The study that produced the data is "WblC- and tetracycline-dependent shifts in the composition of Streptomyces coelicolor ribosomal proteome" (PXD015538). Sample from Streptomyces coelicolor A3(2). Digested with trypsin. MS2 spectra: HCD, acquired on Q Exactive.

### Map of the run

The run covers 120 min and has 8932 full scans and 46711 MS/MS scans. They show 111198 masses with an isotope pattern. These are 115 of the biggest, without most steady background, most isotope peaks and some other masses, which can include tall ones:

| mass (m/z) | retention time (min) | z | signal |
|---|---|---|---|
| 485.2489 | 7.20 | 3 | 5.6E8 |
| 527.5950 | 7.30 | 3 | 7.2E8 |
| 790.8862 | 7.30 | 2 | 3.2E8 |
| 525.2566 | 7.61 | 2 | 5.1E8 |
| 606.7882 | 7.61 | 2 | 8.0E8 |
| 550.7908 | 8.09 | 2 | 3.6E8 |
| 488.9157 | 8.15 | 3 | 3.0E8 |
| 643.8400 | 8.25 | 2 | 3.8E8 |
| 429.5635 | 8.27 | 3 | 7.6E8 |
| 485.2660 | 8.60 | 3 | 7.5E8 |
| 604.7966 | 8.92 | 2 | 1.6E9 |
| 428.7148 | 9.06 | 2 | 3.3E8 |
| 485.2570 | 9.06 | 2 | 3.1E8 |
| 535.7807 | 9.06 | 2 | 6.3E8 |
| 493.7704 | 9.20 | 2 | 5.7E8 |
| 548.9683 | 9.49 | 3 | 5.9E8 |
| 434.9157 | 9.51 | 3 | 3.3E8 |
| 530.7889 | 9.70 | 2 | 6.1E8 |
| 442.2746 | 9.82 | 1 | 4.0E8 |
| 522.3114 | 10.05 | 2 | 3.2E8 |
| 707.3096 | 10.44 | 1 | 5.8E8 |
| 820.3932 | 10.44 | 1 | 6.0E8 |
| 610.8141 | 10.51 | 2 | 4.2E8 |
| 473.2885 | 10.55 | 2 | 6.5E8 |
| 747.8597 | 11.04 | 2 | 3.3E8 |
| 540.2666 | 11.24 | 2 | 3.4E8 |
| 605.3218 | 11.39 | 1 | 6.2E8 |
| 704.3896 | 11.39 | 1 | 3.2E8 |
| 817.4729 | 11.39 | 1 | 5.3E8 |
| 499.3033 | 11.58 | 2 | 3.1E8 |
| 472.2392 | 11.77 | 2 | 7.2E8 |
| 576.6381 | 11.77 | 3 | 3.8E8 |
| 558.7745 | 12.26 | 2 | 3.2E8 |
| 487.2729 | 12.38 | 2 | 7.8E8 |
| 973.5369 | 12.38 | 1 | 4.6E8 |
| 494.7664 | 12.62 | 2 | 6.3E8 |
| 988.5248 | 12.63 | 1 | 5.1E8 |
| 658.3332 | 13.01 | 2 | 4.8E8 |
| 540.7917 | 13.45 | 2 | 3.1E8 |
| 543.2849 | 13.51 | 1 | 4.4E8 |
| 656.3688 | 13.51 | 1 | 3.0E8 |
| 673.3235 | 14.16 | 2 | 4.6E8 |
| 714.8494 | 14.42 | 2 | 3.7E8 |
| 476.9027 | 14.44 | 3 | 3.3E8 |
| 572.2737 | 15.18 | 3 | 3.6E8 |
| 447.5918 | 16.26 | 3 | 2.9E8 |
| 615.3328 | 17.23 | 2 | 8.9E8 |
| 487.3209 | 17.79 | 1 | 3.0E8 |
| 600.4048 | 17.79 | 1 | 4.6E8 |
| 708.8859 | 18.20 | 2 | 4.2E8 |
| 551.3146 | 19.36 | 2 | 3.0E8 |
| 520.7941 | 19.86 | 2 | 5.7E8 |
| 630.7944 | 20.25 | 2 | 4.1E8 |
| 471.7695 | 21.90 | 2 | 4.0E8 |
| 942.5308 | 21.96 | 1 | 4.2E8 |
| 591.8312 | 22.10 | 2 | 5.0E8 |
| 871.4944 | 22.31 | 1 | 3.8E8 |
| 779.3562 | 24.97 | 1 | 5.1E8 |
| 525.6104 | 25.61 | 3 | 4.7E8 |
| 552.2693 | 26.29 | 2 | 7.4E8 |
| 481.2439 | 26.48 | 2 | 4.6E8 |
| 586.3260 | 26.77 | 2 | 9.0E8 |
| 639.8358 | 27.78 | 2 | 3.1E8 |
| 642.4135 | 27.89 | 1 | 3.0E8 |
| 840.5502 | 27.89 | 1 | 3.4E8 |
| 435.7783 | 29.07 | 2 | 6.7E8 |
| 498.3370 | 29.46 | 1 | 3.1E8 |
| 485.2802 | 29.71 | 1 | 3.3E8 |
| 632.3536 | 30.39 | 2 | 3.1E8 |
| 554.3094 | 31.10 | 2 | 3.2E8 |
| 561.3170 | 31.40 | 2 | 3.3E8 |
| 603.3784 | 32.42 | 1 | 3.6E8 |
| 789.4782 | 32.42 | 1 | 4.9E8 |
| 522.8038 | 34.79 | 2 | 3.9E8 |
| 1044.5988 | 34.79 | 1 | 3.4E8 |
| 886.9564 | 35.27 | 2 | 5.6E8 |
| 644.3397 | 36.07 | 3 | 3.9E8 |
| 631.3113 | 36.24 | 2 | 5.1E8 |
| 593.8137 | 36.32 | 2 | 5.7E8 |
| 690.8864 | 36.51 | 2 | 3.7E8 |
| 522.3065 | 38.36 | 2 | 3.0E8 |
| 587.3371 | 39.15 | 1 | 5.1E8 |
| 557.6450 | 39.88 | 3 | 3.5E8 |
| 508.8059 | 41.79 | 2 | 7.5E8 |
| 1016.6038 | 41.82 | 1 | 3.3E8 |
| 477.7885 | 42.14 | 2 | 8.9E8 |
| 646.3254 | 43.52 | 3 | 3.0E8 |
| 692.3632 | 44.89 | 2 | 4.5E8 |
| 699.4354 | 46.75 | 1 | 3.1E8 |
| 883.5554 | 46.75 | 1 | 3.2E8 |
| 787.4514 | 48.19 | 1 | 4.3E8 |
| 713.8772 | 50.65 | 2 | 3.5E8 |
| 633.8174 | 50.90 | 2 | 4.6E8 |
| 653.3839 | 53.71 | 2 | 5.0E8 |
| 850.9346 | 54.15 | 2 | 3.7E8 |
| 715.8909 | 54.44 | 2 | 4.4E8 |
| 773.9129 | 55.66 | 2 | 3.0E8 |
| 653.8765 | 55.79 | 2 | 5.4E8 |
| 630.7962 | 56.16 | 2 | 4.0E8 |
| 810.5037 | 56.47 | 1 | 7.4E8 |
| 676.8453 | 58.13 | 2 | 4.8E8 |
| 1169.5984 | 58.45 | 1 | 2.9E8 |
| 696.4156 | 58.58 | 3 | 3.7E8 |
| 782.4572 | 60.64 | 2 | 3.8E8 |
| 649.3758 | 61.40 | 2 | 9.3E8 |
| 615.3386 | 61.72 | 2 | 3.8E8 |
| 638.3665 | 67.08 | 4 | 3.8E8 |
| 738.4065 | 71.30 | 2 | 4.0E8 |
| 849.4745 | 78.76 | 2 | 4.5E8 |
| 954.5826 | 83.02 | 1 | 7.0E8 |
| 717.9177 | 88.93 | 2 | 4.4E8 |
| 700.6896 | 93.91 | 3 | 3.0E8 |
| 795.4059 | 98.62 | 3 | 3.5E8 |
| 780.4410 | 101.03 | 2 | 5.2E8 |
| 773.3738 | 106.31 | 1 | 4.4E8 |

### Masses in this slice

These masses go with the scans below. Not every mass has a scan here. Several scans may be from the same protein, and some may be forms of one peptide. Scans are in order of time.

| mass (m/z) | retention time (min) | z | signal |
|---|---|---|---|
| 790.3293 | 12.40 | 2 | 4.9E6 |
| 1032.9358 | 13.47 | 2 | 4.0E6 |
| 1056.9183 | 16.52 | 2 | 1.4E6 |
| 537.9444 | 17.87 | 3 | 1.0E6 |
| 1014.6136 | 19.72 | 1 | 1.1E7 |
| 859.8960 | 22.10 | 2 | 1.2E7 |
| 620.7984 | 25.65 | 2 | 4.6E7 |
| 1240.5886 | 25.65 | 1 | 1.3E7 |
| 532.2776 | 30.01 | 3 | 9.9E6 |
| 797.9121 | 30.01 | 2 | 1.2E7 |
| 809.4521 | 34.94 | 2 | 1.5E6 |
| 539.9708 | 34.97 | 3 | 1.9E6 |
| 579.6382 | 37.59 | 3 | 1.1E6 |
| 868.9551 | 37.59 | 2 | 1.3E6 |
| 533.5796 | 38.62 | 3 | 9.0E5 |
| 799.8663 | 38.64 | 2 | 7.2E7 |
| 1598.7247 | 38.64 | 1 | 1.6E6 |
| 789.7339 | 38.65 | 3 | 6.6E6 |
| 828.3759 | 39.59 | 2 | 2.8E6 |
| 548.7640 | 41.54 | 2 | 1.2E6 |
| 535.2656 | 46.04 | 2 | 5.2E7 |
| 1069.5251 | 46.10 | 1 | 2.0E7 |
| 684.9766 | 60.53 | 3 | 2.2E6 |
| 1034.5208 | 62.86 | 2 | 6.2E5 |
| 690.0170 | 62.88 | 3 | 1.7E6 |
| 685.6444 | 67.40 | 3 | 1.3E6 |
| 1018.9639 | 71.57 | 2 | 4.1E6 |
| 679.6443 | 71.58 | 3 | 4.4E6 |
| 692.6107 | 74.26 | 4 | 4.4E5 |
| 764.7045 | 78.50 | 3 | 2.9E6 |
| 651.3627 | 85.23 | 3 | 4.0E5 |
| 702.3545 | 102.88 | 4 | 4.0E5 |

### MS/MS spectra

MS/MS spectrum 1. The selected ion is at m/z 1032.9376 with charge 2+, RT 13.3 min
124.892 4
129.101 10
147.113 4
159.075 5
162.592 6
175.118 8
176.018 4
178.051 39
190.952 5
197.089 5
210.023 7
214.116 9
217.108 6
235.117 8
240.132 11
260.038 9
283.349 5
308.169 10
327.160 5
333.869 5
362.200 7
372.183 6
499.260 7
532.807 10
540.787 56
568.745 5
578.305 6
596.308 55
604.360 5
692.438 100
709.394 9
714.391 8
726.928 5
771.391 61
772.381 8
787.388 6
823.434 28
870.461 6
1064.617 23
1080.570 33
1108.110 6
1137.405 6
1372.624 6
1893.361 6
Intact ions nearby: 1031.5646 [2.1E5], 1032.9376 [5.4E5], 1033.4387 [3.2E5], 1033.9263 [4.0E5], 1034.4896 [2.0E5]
Annotated peaks: nothing assigned
First choice: none found

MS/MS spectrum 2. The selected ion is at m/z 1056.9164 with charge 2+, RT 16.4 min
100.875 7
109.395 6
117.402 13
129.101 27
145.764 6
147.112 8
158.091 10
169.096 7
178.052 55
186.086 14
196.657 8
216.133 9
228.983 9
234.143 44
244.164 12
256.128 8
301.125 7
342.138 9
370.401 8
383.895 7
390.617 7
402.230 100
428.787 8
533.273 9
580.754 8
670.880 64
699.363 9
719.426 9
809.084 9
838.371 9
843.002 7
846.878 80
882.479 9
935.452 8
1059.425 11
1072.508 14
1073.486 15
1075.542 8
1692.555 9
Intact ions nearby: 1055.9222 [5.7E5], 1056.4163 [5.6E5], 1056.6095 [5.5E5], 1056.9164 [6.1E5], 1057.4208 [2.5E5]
Annotated peaks: nothing assigned
First choice: unknown

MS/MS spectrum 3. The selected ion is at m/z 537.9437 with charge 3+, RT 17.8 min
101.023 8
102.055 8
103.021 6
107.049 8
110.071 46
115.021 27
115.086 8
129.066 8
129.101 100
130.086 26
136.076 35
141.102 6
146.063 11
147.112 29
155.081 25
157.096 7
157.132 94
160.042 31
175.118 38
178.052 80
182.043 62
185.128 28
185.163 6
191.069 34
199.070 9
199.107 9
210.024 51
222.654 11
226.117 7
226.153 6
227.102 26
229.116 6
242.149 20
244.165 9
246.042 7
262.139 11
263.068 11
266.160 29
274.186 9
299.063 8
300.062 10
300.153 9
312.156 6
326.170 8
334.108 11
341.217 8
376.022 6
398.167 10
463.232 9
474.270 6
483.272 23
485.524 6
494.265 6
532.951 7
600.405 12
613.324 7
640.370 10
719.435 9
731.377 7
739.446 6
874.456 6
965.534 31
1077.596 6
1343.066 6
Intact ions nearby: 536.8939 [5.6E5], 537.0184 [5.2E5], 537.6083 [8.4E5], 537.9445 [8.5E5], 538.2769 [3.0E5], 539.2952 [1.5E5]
Annotated peaks: 147.11: y1; 262.14: y2; 640.37: y5; 739.45: y6; 965.53: y8; 483.27: y8++; 185.13: b2; 300.15: b3; 129.10: y1-H2O; 130.09: y1-NH3; 474.27: y8-H2O++; 157.13: a2; 226.12: int GAP; 326.17: int PEV; 334.11: int DM(+15.99)A; 102.06: imm. E; 110.07: imm. H
First choice: ALDM(+15.99)AGAPEVHKLDK isolated at M+1 - 0.99
Source protein: Tetratricopeptide repeat protein (SCO1790, Q9S210)

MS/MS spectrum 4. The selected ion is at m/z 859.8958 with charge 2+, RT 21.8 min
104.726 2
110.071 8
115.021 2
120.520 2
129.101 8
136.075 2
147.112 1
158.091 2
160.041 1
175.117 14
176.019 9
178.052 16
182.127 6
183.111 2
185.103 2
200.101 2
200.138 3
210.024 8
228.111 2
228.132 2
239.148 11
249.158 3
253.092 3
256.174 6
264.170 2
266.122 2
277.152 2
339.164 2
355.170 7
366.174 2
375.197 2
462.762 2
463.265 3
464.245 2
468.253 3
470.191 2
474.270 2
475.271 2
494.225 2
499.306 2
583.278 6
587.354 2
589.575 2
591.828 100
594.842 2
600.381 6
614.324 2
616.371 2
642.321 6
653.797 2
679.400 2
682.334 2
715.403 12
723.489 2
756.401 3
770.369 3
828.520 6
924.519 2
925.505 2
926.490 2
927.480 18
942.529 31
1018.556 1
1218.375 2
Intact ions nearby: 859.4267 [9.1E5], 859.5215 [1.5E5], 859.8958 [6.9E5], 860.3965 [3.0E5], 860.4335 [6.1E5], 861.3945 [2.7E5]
Annotated peaks: nothing assigned
First choice: none found

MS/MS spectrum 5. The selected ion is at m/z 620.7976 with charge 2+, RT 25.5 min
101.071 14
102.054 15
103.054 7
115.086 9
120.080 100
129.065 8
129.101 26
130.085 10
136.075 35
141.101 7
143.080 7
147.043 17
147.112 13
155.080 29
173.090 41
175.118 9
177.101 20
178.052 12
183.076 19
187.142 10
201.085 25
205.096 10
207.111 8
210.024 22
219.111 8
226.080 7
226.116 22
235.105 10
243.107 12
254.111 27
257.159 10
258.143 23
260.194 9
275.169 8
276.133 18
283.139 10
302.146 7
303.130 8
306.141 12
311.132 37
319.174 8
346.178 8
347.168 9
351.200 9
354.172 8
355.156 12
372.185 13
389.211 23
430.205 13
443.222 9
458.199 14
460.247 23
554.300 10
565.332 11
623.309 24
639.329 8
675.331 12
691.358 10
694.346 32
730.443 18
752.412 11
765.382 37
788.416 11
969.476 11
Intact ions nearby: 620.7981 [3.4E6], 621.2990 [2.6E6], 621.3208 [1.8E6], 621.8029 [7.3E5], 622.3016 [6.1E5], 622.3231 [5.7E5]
Annotated peaks: 147.11: y1; 275.17: y2; 389.21: y3; 460.25: y4; 623.31: y5; 694.35: y6; 765.38: y7; 969.48: y9; 201.09: b2; 129.10: y1-H2O; 130.09: y1-NH3; 257.16: y2-H2O; 258.14: y2-NH3; 372.19: y3-NH3; 443.22: y4-NH3; 183.08: b2-H2O; 254.11: b3-H2O; 311.13: b4-H2O; 458.20: b5-H2O; 102.05: a1; 173.09: a2; 115.09: int AA-CO; 129.07: int AG; 143.08: int AA; 177.10: int GF-CO; 205.10: int GF; 207.11: int AY-CO; 219.11: int FA; 235.11: int AY; 243.11: int NQ; 276.13: int AGF; 306.14: int AAY; 347.17: int AAGF; 101.07: imm. Q; 120.08: imm. F; 136.08: imm. Y
First choice: EAAGFAAYANQK - 0.99
Source protein: Tetratricopeptide repeat protein (SCO1790, Q9S210)

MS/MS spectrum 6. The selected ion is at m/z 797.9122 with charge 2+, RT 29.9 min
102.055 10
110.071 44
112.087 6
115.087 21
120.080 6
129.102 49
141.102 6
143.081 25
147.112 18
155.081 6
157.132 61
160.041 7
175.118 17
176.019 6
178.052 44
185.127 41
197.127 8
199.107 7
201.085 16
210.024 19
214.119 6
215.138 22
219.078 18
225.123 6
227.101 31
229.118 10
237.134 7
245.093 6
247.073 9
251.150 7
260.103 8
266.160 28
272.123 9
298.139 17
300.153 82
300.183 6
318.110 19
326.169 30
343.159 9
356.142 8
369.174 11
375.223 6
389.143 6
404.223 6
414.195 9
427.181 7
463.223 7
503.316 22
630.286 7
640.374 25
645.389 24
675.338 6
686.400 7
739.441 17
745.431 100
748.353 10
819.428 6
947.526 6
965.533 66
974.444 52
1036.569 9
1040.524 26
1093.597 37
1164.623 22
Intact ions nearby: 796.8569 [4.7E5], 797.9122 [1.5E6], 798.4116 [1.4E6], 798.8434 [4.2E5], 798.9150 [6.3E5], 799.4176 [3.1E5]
Annotated peaks: 147.11: y1; 375.22: y3; 503.32: y4; 640.37: y5; 739.44: y6; 965.53: y8; 1036.57: y9; 1093.60: y10; 1164.62: y11; 185.13: b2; 300.15: b3; 630.29: b7; 129.10: y1-H2O; 947.53: y8-H2O; 157.13: a2; 260.10: int MAG; 298.14: int APE; 318.11: int DMA; 326.17: int PEV; 463.22: int PEVH; 102.06: imm. E; 110.07: imm. H
First choice: ALDMAGAPEVHKLDK - 0.99
Source protein: Tetratricopeptide repeat protein (SCO1790, Q9S210)

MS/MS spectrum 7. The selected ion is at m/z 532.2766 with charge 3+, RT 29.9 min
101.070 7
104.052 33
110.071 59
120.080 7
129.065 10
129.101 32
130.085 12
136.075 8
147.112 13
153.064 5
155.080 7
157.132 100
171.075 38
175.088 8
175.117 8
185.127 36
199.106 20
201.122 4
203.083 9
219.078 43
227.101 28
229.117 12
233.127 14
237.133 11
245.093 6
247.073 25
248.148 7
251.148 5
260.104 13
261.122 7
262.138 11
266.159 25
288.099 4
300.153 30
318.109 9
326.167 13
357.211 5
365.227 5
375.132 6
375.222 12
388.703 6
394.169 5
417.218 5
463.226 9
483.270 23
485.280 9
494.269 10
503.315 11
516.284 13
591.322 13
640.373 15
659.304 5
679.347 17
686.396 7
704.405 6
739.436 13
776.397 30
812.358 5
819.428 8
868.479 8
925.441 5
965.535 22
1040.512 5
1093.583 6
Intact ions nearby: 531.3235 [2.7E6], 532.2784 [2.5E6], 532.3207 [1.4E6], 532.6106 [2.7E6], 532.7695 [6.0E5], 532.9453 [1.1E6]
The same neutral mass as scan 6, at another charge and at about the same time. Recurring here: scan 6's b3, y1, y3, y4, y5, y6, y8 and y10.
Annotated peaks: 147.11: y1; 262.14: y2; 375.22: y3; 503.32: y4; 640.37: y5; 739.44: y6; 868.48: y7; 965.54: y8; 483.27: y8++; 1093.58: y10; 185.13: b2; 300.15: b3; 129.10: y1-H2O; 130.09: y1-NH3; 357.21: y3-H2O; 157.13: a2; 101.07: int AG-CO; 129.07: int AG; 175.09: int MA-CO; 199.11: int PE-CO; 201.12: int LD-CO; 203.08: int MA; 219.08: int DM-CO; 227.10: int PE; 229.12: int LD; 237.13: int VH; 247.07: int DM; 260.10: int MAG; 266.16: int HK; 318.11: int DMA; 326.17: int PEV; 365.23: int VHK; 375.13: int DMAG; 463.23: int PEVH; 494.27: int EVHK; 591.32: int PEVHK; 704.41: int PEVHKL; 104.05: imm. M; 110.07: imm. H
First choice: ALDMAGAPEVHKLDK - 0.99
Source protein: Tetratricopeptide repeat protein (SCO1790, Q9S210)
Further peaks fit a co-eluting peptide: VGMPYVNQR [z=2] - 175.12: y1; 417.22: y3; 516.28: y4; 679.35: y5; 776.40: y6

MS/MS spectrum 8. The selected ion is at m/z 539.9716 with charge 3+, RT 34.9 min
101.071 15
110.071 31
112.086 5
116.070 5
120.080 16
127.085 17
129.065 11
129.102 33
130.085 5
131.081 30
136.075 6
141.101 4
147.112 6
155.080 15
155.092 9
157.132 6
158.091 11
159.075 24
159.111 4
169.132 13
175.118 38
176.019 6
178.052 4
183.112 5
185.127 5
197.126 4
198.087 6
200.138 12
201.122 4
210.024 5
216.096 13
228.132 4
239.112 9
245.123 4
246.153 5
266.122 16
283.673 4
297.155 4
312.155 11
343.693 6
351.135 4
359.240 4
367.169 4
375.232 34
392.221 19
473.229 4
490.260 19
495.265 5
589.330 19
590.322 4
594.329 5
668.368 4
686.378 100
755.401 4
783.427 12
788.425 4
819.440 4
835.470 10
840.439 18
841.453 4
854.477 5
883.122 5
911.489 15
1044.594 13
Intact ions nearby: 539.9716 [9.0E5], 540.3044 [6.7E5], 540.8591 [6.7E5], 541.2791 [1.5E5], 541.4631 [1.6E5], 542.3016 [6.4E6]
Annotated peaks: 175.12: y1; 375.23: y3; 490.26: y4; 589.33: y5; 686.38: y6; 343.69: y6++; 783.43: y7; 392.22: y7++; 840.44: y8; 911.49: y9; 495.27: b4; 594.33: b5; 835.47: b8; 158.09: y1-NH3; 245.12: y2-NH3; 473.23: y4-NH3; 668.37: y6-H2O; 127.09: int GP-CO; 129.07: int AG; 155.08: int GP; 157.13: int LA-CO; 169.13: int PV-CO; 183.11: int LS-H2O; 185.13: int LA; 197.13: int PV; 200.14: int QV-CO; 201.12: int LS; 228.13: int QV; 239.11: int TH; 266.12: int HQ; 312.16: int PVD; 367.17: int THQ; 101.07: imm. Q; 110.07: imm. H; 112.09: imm. R-NH3
First choice: KTHQVLAGPPVDLSR - 0.99
Source protein: Acyltransferase (SCO5558, Q9ZBS1)

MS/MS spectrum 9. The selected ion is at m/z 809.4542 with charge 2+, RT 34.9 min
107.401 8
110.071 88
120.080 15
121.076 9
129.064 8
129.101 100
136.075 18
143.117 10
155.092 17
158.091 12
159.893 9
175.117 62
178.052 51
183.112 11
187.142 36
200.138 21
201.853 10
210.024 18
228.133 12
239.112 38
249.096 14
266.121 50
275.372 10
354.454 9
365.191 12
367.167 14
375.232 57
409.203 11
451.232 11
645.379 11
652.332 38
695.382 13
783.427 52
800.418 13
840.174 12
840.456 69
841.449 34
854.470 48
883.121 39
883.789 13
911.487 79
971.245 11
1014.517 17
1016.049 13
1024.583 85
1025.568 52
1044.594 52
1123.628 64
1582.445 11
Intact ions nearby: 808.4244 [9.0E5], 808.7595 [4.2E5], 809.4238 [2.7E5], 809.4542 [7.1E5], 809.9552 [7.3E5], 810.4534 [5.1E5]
Same neutral mass as scan 8, at another charge and at about the same time. The peaks in common include scan 8's y1, y3, y7, y8 and y9.
Annotated peaks: 175.12: y1; 375.23: y3; 783.43: y7; 840.46: y8; 911.49: y9; 1024.58: y10; 1123.63: y11; 158.09: y1-NH3; 365.19: int HQV; 367.17: int THQ; 409.20: int PPVD; 110.07: imm. H
First choice: KTHQVLAGPPVDLSR - 0.99
Source protein: Acyltransferase (SCO5558, Q9ZBS1)

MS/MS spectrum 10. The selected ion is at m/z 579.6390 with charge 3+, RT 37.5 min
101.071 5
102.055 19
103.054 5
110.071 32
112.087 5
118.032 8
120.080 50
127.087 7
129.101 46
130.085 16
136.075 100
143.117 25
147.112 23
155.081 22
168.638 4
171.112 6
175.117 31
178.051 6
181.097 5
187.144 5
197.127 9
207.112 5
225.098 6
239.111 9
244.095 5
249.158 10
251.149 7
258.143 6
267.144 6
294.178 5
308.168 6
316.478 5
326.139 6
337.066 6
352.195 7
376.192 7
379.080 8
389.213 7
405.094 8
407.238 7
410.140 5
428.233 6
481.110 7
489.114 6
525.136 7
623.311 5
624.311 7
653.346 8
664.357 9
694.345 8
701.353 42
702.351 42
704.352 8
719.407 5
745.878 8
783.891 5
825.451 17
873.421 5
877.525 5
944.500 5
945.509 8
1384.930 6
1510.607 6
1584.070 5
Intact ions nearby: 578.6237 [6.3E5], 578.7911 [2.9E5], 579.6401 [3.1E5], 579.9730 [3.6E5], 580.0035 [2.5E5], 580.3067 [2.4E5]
Relative to scan 5, the neutral mass is about 496.31 Da heavier. Shared peaks include scan 5's y1, y3, y5 and y6.
Annotated peaks: 147.11: y1; 389.21: y3; 623.31: y5; 694.35: y6; 783.89: y15++; 171.11: b2; 249.16: b5++; 825.45: b9; 129.10: y1-H2O; 130.09: y1-NH3; 258.14: y2-NH3; 143.12: a2; 101.07: imm. Q; 102.06: imm. E; 112.09: imm. R-NH3; 120.08: imm. F; 136.08: imm. Y
First choice: VAAVREAAGFAAYANQK - 0.90
Source protein: Tetratricopeptide repeat protein (SCO1790, Q9S210)

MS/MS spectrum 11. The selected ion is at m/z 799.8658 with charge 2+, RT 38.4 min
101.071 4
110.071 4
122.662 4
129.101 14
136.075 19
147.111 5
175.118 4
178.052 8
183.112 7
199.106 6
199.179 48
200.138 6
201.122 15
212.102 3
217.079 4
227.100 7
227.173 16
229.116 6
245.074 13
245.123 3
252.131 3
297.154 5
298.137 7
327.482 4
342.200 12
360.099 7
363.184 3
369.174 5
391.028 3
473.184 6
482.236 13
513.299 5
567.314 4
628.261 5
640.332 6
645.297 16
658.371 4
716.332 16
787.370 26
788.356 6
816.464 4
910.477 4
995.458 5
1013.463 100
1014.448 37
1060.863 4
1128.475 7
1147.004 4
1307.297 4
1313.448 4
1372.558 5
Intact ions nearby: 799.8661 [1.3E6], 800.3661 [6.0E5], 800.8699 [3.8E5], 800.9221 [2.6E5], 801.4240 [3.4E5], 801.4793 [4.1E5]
Annotated peaks: 175.12: y1; 482.24: y4; 645.30: y5; 716.33: y6; 787.37: y7; 1013.46: y9; 1372.56: y12; 227.17: b2; 342.20: b3; 245.12: y2-NH3; 995.46: y9-H2O; 199.18: a2; 199.11: int PE-CO; 201.12: int LD-CO; 217.08: int DE-CO; 227.10: int PE; 229.12: int LD; 245.07: int DE; 298.14: int PEA; 360.10: int DED; 369.17: int PEAA; 473.18: int LDED; 136.08: imm. Y
First choice: LLDEDPEAAYGYSR - 0.99
Source protein: Tetratricopeptide repeat protein (SCO1790, Q9S210)

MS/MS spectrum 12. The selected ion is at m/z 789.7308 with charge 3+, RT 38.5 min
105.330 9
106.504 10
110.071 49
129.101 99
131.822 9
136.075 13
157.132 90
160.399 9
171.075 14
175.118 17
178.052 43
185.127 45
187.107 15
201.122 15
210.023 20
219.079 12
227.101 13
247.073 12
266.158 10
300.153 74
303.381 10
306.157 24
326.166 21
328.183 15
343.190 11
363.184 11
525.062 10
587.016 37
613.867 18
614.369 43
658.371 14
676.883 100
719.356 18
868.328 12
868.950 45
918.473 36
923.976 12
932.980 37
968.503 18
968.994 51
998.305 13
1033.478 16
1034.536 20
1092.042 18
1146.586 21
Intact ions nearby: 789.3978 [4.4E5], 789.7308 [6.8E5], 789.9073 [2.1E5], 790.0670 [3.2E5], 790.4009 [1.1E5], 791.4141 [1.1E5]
Annotated peaks: 175.12: y1; 306.16: y2; 918.47: y8; 1146.59: y10; 868.95: y15++; 932.98: y17++; 968.50: y18++; 185.13: b2; 300.15: b3; 923.98: y17-H2O++; 157.13: a2; 219.08: int DM-CO; 227.10: int PE; 247.07: int DM; 266.16: int HK; 326.17: int PEV; 110.07: imm. H
First choice: ALDMAGAPEVHKLDKAGQVEMR isolated at M+1 - 0.90
Source protein: Tetratricopeptide repeat protein (SCO1790, Q9S210)

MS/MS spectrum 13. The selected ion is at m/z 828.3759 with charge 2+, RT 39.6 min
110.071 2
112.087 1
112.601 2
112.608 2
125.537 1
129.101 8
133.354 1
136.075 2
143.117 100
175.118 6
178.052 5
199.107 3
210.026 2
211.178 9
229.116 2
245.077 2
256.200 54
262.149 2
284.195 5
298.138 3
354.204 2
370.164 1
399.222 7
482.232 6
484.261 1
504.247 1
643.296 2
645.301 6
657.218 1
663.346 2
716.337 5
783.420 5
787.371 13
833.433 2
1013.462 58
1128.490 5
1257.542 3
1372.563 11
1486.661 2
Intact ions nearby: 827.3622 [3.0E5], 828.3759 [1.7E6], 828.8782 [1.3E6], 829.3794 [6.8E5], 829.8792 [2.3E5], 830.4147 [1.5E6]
Compared with scan 11, the neutral mass is about 57.02 Da heavier. Shared peaks include scan 11's y1, y4, y5, y6, y7, y9 and y12. Shifted by that mass: that scan's b2 to 284.20, b3 to 399.22.
Annotated peaks: 175.12: y1; 262.15: y2; 482.23: y4; 645.30: y5; 716.34: y6; 787.37: y7; 1013.46: y9; 1128.49: y10; 1257.54: y11; 1372.56: y12; 284.20: b2; 399.22: b3; 643.30: b5; 143.12: a1; 256.20: a2; 229.12: int LD; 245.08: int DE; 298.14: int PEA; 112.09: imm. R-NH3; 136.08: imm. Y
First choice: (+57.02)-LLDEDPEAAYGYSR - 0.70
Source protein: Tetratricopeptide repeat protein (SCO1790, Q9S210), if the peptide is right

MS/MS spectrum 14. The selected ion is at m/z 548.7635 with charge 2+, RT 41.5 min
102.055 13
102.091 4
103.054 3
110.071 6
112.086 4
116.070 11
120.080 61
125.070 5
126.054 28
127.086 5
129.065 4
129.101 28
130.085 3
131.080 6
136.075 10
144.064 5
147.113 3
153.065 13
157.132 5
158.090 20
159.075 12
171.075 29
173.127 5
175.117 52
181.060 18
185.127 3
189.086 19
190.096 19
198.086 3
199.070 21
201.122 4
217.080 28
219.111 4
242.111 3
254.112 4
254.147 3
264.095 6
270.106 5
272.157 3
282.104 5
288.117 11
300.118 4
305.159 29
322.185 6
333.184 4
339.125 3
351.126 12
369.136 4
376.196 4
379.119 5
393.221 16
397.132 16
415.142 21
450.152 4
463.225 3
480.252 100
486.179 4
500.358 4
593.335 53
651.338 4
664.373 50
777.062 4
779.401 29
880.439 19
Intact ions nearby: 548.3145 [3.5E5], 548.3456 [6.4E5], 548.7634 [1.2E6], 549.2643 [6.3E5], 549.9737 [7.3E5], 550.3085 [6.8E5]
Annotated peaks: 175.12: y1; 322.19: y2; 393.22: y3; 480.25: y4; 593.34: y5; 664.37: y6; 779.40: y7; 880.44: y8; 217.08: b2; 158.09: y1-NH3; 305.16: y2-NH3; 376.20: y3-NH3; 463.23: y4-NH3; 199.07: b2-H2O; 300.12: b3-H2O; 415.14: b4-H2O; 486.18: b5-H2O; 102.06: a1; 189.09: a2; 131.08: int SA-CO; 157.13: int AL-CO; 159.08: int SA; 173.13: int LS-CO; 185.13: int AL; 201.12: int LS; 219.11: int AF; 254.15: int ALS-H2O; 270.11: int TDA-H2O; 272.16: int ALS; 288.12: int TDA; 112.09: imm. R-NH3; 120.08: imm. F
First choice: ESTDALSAFR - 0.99
Source protein: Acyltransferase (SCO5558, Q9ZBS1)

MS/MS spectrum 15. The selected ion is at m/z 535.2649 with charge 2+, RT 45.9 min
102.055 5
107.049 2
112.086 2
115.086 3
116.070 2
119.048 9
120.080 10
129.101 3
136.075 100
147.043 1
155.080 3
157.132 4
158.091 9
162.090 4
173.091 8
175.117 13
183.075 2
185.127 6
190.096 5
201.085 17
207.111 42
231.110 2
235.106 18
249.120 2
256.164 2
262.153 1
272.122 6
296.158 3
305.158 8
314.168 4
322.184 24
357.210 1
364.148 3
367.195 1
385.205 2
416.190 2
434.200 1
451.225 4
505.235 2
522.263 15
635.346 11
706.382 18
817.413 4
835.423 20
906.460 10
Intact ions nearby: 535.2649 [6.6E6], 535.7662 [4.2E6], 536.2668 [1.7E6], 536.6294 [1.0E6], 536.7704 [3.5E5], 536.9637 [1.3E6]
Annotated peaks: 175.12: y1; 322.18: y2; 451.23: y3; 522.26: y4; 635.35: y5; 706.38: y6; 835.42: y7; 906.46: y8; 235.11: b2; 364.15: b3; 158.09: y1-NH3; 305.16: y2-NH3; 434.20: y3-NH3; 505.24: y4-NH3; 817.41: y7-H2O; 207.11: a2; 157.13: int AL-CO; 173.09: int AE-CO; 183.08: int AE-H2O; 185.13: int AL; 201.09: int AE; 256.16: int ALA; 272.12: int AEA; 296.16: int EAL-H2O; 314.17: int EAL; 385.21: int AEAL; 102.06: imm. E; 112.09: imm. R-NH3; 120.08: imm. F; 136.08: imm. Y
First choice: YAEALAEFR - 0.99
Source protein: Tetratricopeptide repeat protein (SCO1790, Q9S210)

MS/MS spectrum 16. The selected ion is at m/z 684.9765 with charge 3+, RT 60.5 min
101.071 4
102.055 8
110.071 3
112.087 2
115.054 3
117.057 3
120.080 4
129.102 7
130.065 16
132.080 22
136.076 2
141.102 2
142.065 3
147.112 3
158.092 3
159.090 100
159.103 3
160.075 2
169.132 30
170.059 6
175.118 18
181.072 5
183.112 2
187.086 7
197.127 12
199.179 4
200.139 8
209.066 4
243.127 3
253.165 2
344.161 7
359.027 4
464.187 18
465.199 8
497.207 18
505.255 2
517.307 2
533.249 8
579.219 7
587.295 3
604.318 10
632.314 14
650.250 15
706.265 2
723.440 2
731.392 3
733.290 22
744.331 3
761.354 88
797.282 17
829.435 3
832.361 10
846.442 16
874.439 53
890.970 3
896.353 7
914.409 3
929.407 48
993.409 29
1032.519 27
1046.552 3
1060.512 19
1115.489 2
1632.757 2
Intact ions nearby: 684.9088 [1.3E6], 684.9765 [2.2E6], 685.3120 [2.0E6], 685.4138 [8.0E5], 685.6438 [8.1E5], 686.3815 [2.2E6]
Annotated peaks: 175.12: y1; 464.19: y3; 579.22: y4; 650.25: y5; 797.28: y6; 896.35: y7; 993.41: y8; 497.21: y8++; 533.25: b5; 632.31: b6; 761.35: b7; 874.44: b8; 1060.51: b9; 158.09: y1-NH3; 733.29: y6-CH4SO; 832.36: y7-CH4SO; 929.41: y8-CH4SO; 1115.49: y9-CH4SO; 744.33: b7-NH3; 505.26: a5; 604.32: a6; 846.44: a8; 1032.52: a9; 169.13: int PV-CO; 197.13: int PV; 344.16: int PVM(+15.99); 102.06: imm. E; 112.09: imm. R-NH3; 159.09: imm. W
First choice: RMTGSVELWPVM(+15.99)ADC(+57.02)ER - 0.99
Source protein: Tetratricopeptide repeat protein (SCO1790, Q9S210)

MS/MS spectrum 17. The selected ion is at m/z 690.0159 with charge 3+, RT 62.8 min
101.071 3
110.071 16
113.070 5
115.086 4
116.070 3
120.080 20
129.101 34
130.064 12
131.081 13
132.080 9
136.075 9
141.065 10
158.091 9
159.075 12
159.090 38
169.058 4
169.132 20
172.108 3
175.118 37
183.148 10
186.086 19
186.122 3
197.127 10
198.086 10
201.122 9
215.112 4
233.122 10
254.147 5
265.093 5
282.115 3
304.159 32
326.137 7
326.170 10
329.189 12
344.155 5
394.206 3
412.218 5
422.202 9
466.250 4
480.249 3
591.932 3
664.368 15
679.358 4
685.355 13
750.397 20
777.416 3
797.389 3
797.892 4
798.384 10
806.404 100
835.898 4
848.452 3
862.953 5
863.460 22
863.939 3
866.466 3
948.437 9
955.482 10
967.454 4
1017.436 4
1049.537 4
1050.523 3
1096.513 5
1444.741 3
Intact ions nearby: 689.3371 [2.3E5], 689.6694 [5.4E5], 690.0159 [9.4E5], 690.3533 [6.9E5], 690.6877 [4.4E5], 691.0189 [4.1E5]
Relative to scan 14, this peptide measures about 971.51 Da heavier. The peaks in common include that scan's y1, y4 and y6.
Annotated peaks: 175.12: y1; 480.25: y4; 664.37: y6; 1096.51: y10; 806.40: y14++; 862.95: y15++; 955.48: y17++; 159.08: b2; 344.16: b4; 158.09: y1-NH3; 797.39: y14-H2O++; 797.89: y14-NH3++; 141.07: b2-H2O; 198.09: b3-H2O; 131.08: a2; 101.07: imm. Q; 120.08: imm. F; 136.08: imm. Y
First choice: GTGQIPVYRESTDALSAFR - 0.90
Source protein: Acyltransferase (SCO5558, Q9ZBS1)
Further peaks fit a co-eluting peptide: MGSGKGSPEWWIANVHPGR [z=3] - 329.19: y3; 466.25: y4; 679.36: y6; 750.40: y7; 1017.44: b10

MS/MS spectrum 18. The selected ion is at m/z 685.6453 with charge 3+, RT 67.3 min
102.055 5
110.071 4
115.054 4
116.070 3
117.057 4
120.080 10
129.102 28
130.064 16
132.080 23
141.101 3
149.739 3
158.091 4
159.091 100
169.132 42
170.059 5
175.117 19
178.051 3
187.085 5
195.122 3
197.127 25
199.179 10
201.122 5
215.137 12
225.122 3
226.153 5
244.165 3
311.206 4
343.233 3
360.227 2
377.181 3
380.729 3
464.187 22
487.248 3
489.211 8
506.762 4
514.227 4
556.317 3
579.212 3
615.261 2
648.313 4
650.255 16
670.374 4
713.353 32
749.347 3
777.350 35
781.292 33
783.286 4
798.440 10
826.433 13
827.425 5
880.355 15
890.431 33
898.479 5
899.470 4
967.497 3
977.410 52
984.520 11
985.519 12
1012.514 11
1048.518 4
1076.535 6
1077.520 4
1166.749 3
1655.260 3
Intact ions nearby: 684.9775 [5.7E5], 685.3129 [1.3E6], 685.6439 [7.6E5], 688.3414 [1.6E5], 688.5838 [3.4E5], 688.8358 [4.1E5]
Annotated peaks: 175.12: y1; 464.19: y3; 579.21: y4; 650.26: y5; 781.29: y6; 880.36: y7; 977.41: y8; 489.21: y8++; 648.31: b6; 777.35: b7; 890.43: b8; 1076.54: b9; 158.09: y1-NH3; 713.35: b7-CH4SO; 826.43: b8-CH4SO; 1012.51: b9-CH4SO; 1048.52: a9; 169.13: int PV-CO; 197.13: int PV; 514.23: int PVMAD; 102.06: imm. E; 159.09: imm. W
First choice: RM(+15.99)TGSVELWPVMADC(+57.02)ER isolated at M+2 - 0.99
Source protein: Tetratricopeptide repeat protein (SCO1790, Q9S210)

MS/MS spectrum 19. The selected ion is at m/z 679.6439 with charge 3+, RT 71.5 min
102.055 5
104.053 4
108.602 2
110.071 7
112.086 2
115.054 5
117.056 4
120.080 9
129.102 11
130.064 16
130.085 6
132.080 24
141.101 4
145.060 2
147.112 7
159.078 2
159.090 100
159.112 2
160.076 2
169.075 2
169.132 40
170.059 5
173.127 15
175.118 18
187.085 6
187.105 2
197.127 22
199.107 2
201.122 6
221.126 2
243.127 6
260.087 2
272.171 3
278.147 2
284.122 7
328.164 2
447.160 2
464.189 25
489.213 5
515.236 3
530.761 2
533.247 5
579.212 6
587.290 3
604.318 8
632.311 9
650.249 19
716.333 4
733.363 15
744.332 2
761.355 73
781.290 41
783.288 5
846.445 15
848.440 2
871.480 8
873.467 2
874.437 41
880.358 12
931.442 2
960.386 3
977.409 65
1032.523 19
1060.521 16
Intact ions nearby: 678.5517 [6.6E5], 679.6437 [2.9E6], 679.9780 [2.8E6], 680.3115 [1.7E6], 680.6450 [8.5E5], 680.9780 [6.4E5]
Relative to scan 16, the neutral mass is about 16.00 Da lighter. Shared peaks include that scan's b6, b7, b8, b9, y1, y3, y4 and y5. Shifted by that mass, divided by the ion's charge: scan 16's y6 to 781.29, y7 to 880.36, y8 to 977.41, y8++ to 489.21.
Annotated peaks: 175.12: y1; 464.19: y3; 579.21: y4; 650.25: y5; 781.29: y6; 880.36: y7; 977.41: y8; 489.21: y8++; 533.25: b5; 632.31: b6; 761.36: b7; 874.44: b8; 1060.52: b9; 530.76: b9++; 447.16: y3-NH3; 960.39: y8-NH3; 515.24: b5-H2O; 744.33: b7-NH3; 604.32: a6; 733.36: a7; 846.45: a8; 1032.52: a9; 145.06: int GS; 159.11: int SV-CO; 169.13: int PV-CO; 187.11: int SV; 197.13: int PV; 328.16: int PVM; 102.06: imm. E; 104.05: imm. M; 112.09: imm. R-NH3; 159.09: imm. W
First choice: RMTGSVELWPVMADC(+57.02)ER - 0.99
Source protein: Tetratricopeptide repeat protein (SCO1790, Q9S210)

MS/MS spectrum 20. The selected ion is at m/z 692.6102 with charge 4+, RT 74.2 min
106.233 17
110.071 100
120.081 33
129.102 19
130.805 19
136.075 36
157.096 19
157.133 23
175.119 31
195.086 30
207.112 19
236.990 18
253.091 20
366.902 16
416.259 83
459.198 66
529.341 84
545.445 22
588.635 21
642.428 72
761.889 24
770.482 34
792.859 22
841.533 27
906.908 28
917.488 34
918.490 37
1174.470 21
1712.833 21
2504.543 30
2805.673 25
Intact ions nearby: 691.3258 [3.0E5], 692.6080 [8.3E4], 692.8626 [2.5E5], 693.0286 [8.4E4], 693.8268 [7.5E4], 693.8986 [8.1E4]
Annotated peaks: 175.12: y1; 416.26: y4; 529.34: y5; 642.43: y6; 770.48: y7; 841.53: y8; 195.09: b2; 459.20: b4; 906.91: b17++; 253.09: int HD; 110.07: imm. H; 136.08: imm. Y
First choice: HGTYPPGPGPEIHDQTQLAQLIALGR isolated at M+1 - 0.90
Source protein: LysR-family transcriptional regulator (SCO0298, Q9RL19)

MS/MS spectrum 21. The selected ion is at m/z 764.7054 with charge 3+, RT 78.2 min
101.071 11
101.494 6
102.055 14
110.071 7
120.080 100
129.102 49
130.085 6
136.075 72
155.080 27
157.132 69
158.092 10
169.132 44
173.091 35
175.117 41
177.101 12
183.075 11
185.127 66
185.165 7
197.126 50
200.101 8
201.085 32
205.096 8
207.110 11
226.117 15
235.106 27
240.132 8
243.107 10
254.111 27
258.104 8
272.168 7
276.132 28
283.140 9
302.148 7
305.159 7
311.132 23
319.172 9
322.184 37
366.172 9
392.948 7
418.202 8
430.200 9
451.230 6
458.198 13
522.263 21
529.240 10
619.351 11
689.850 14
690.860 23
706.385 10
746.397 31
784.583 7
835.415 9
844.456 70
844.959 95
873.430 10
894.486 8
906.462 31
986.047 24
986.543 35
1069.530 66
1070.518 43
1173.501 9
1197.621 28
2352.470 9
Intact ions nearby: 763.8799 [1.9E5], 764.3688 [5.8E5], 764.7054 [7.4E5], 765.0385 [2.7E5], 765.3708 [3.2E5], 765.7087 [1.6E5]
Annotated peaks: 175.12: y1; 322.18: y2; 451.23: y3; 226.12: y3++; 522.26: y4; 706.39: y6; 835.42: y7; 906.46: y8; 1069.53: y9; 1197.62: y10; 201.09: b2; 158.09: y1-NH3; 305.16: y2-NH3; 183.08: b2-H2O; 254.11: b3-H2O; 311.13: b4-H2O; 458.20: b5-H2O; 529.24: b6-H2O; 102.06: a1; 173.09: a2; 157.13: int AL-CO; 177.10: int GF-CO; 185.13: int AL; 200.10: int AAG; 205.10: int GF; 207.11: int AY-CO; 235.11: int AY; 243.11: int NQ; 276.13: int AGF; 101.07: imm. Q; 120.08: imm. F; 136.08: imm. Y
First choice: EAAGFAAYANQKYAEALAEFR isolated at M+1 - 0.95
Source protein: Tetratricopeptide repeat protein (SCO1790, Q9S210)

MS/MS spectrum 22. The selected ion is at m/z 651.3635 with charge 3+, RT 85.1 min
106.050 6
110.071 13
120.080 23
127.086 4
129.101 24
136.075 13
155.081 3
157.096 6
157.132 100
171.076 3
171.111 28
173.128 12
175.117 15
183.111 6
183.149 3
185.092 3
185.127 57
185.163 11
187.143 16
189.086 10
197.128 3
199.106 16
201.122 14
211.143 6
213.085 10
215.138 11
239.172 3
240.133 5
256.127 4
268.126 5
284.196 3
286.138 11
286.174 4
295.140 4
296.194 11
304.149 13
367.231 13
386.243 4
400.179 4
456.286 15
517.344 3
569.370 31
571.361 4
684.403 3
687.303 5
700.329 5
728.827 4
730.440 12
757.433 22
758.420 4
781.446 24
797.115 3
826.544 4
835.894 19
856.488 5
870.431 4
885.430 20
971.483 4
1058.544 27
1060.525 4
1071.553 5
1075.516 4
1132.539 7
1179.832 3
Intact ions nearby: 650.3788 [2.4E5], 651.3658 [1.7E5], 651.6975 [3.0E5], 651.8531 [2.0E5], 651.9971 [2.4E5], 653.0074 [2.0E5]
Annotated peaks: 175.12: y1; 456.29: y4; 569.37: y5; 684.40: y6; 781.45: y7; 571.36: b5; 757.43: b7; 856.49: b8; 1058.54: b10
First choice: RTLSLADVSDIPDLPLAR - 0.99
Source protein: LysR-family transcriptional regulator (SCO0298, Q9RL19)

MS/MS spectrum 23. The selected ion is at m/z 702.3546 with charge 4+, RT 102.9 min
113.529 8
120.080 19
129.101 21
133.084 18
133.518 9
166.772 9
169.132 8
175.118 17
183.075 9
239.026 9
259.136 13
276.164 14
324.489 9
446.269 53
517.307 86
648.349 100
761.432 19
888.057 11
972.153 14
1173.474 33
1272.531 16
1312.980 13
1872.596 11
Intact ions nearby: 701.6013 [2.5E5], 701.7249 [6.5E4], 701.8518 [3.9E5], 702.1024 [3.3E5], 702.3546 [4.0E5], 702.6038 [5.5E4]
Annotated peaks: 175.12: y1; 276.16: y2; 446.27: y4; 517.31: y5; 648.35: y6; 761.43: y7; 1173.47: b9; 1272.53: b10; 259.14: y2-NH3; 120.08: imm. F
First choice: FYDREMTTEVLKEATEVIMAAVTR isolated at M+3 - 0.90
Source protein: Acyltransferase (SCO5558, Q9ZBS1)

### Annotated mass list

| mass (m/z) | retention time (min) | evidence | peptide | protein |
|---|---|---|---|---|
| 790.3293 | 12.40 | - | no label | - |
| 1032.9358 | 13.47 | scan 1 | no label | - |
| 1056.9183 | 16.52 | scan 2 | no label | - |
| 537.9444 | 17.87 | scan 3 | ALDM(+15.99)AGAPEVHKLDK isolated at M+1 | Tetratricopeptide repeat protein (Q9S210) |
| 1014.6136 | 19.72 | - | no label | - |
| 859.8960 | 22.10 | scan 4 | no label | - |
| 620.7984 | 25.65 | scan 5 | EAAGFAAYANQK | Tetratricopeptide repeat protein (Q9S210) |
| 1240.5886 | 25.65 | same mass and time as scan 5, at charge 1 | EAAGFAAYANQK | Tetratricopeptide repeat protein (Q9S210) |
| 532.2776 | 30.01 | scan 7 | ALDMAGAPEVHKLDK | Tetratricopeptide repeat protein (Q9S210) |
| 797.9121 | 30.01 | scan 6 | ALDMAGAPEVHKLDK | Tetratricopeptide repeat protein (Q9S210) |
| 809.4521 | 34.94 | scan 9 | KTHQVLAGPPVDLSR | Acyltransferase (Q9ZBS1) |
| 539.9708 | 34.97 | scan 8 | KTHQVLAGPPVDLSR | Acyltransferase (Q9ZBS1) |
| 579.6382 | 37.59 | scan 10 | VAAVREAAGFAAYANQK | Tetratricopeptide repeat protein (Q9S210) |
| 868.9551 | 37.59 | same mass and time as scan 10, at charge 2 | VAAVREAAGFAAYANQK | Tetratricopeptide repeat protein (Q9S210) |
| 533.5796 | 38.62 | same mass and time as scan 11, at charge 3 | LLDEDPEAAYGYSR | Tetratricopeptide repeat protein (Q9S210) |
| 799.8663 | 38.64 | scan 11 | LLDEDPEAAYGYSR | Tetratricopeptide repeat protein (Q9S210) |
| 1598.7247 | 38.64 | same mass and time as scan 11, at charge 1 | LLDEDPEAAYGYSR | Tetratricopeptide repeat protein (Q9S210) |
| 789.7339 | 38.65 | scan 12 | ALDMAGAPEVHKLDKAGQVEMR isolated at M+1 | Tetratricopeptide repeat protein (Q9S210) |
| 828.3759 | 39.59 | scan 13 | (+57.02)-LLDEDPEAAYGYSR (uncertain) | Tetratricopeptide repeat protein (Q9S210), if the peptide is right |
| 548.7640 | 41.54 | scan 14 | ESTDALSAFR | Acyltransferase (Q9ZBS1) |
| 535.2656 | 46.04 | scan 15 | YAEALAEFR | Tetratricopeptide repeat protein (Q9S210) |
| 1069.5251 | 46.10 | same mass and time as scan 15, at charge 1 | YAEALAEFR | Tetratricopeptide repeat protein (Q9S210) |
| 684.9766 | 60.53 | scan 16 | RMTGSVELWPVM(+15.99)ADC(+57.02)ER | Tetratricopeptide repeat protein (Q9S210) |
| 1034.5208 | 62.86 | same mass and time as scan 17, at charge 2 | GTGQIPVYRESTDALSAFR | Acyltransferase (Q9ZBS1) |
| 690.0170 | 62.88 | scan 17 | GTGQIPVYRESTDALSAFR | Acyltransferase (Q9ZBS1) |
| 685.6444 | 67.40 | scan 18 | RM(+15.99)TGSVELWPVMADC(+57.02)ER isolated at M+2 | Tetratricopeptide repeat protein (Q9S210) |
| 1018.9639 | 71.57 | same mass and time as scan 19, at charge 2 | RMTGSVELWPVMADC(+57.02)ER | Tetratricopeptide repeat protein (Q9S210) |
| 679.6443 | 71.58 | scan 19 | RMTGSVELWPVMADC(+57.02)ER | Tetratricopeptide repeat protein (Q9S210) |
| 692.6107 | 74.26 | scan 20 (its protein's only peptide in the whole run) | HGTYPPGPGPEIHDQTQLAQLIALGR isolated at M+1 | LysR-family transcriptional regulator (Q9RL19) (rests on one peptide) |
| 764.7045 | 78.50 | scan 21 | EAAGFAAYANQKYAEALAEFR isolated at M+1 | Tetratricopeptide repeat protein (Q9S210) |
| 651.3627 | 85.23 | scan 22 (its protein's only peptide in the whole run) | RTLSLADVSDIPDLPLAR | LysR-family transcriptional regulator (Q9RL19) (rests on one peptide) |
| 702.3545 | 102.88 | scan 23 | FYDREMTTEVLKEATEVIMAAVTR isolated at M+3 | Acyltransferase (Q9ZBS1) |

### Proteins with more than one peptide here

- Scans 3, 5, 6, 7, 10, 11, 12, 15, 16, 18, 19 and 21: 8 peptides of Tetratricopeptide repeat protein (SCO1790, Q9S210). These scans cover residues 6-19, 28-53, 57-73 and 81-102 of its 210 residues. Scan 13 may belong here too.
- Scans 8, 9, 14, 17 and 23: 4 peptides of Acyltransferase (SCO5558, Q9ZBS1). These scans cover residues 87-105 and 176-214 of its 264 residues.
- Scans 20 and 22: 2 peptides of LysR-family transcriptional regulator (SCO0298, Q9RL19). These scans cover residues 188-205 and 209-234 of its 287 residues.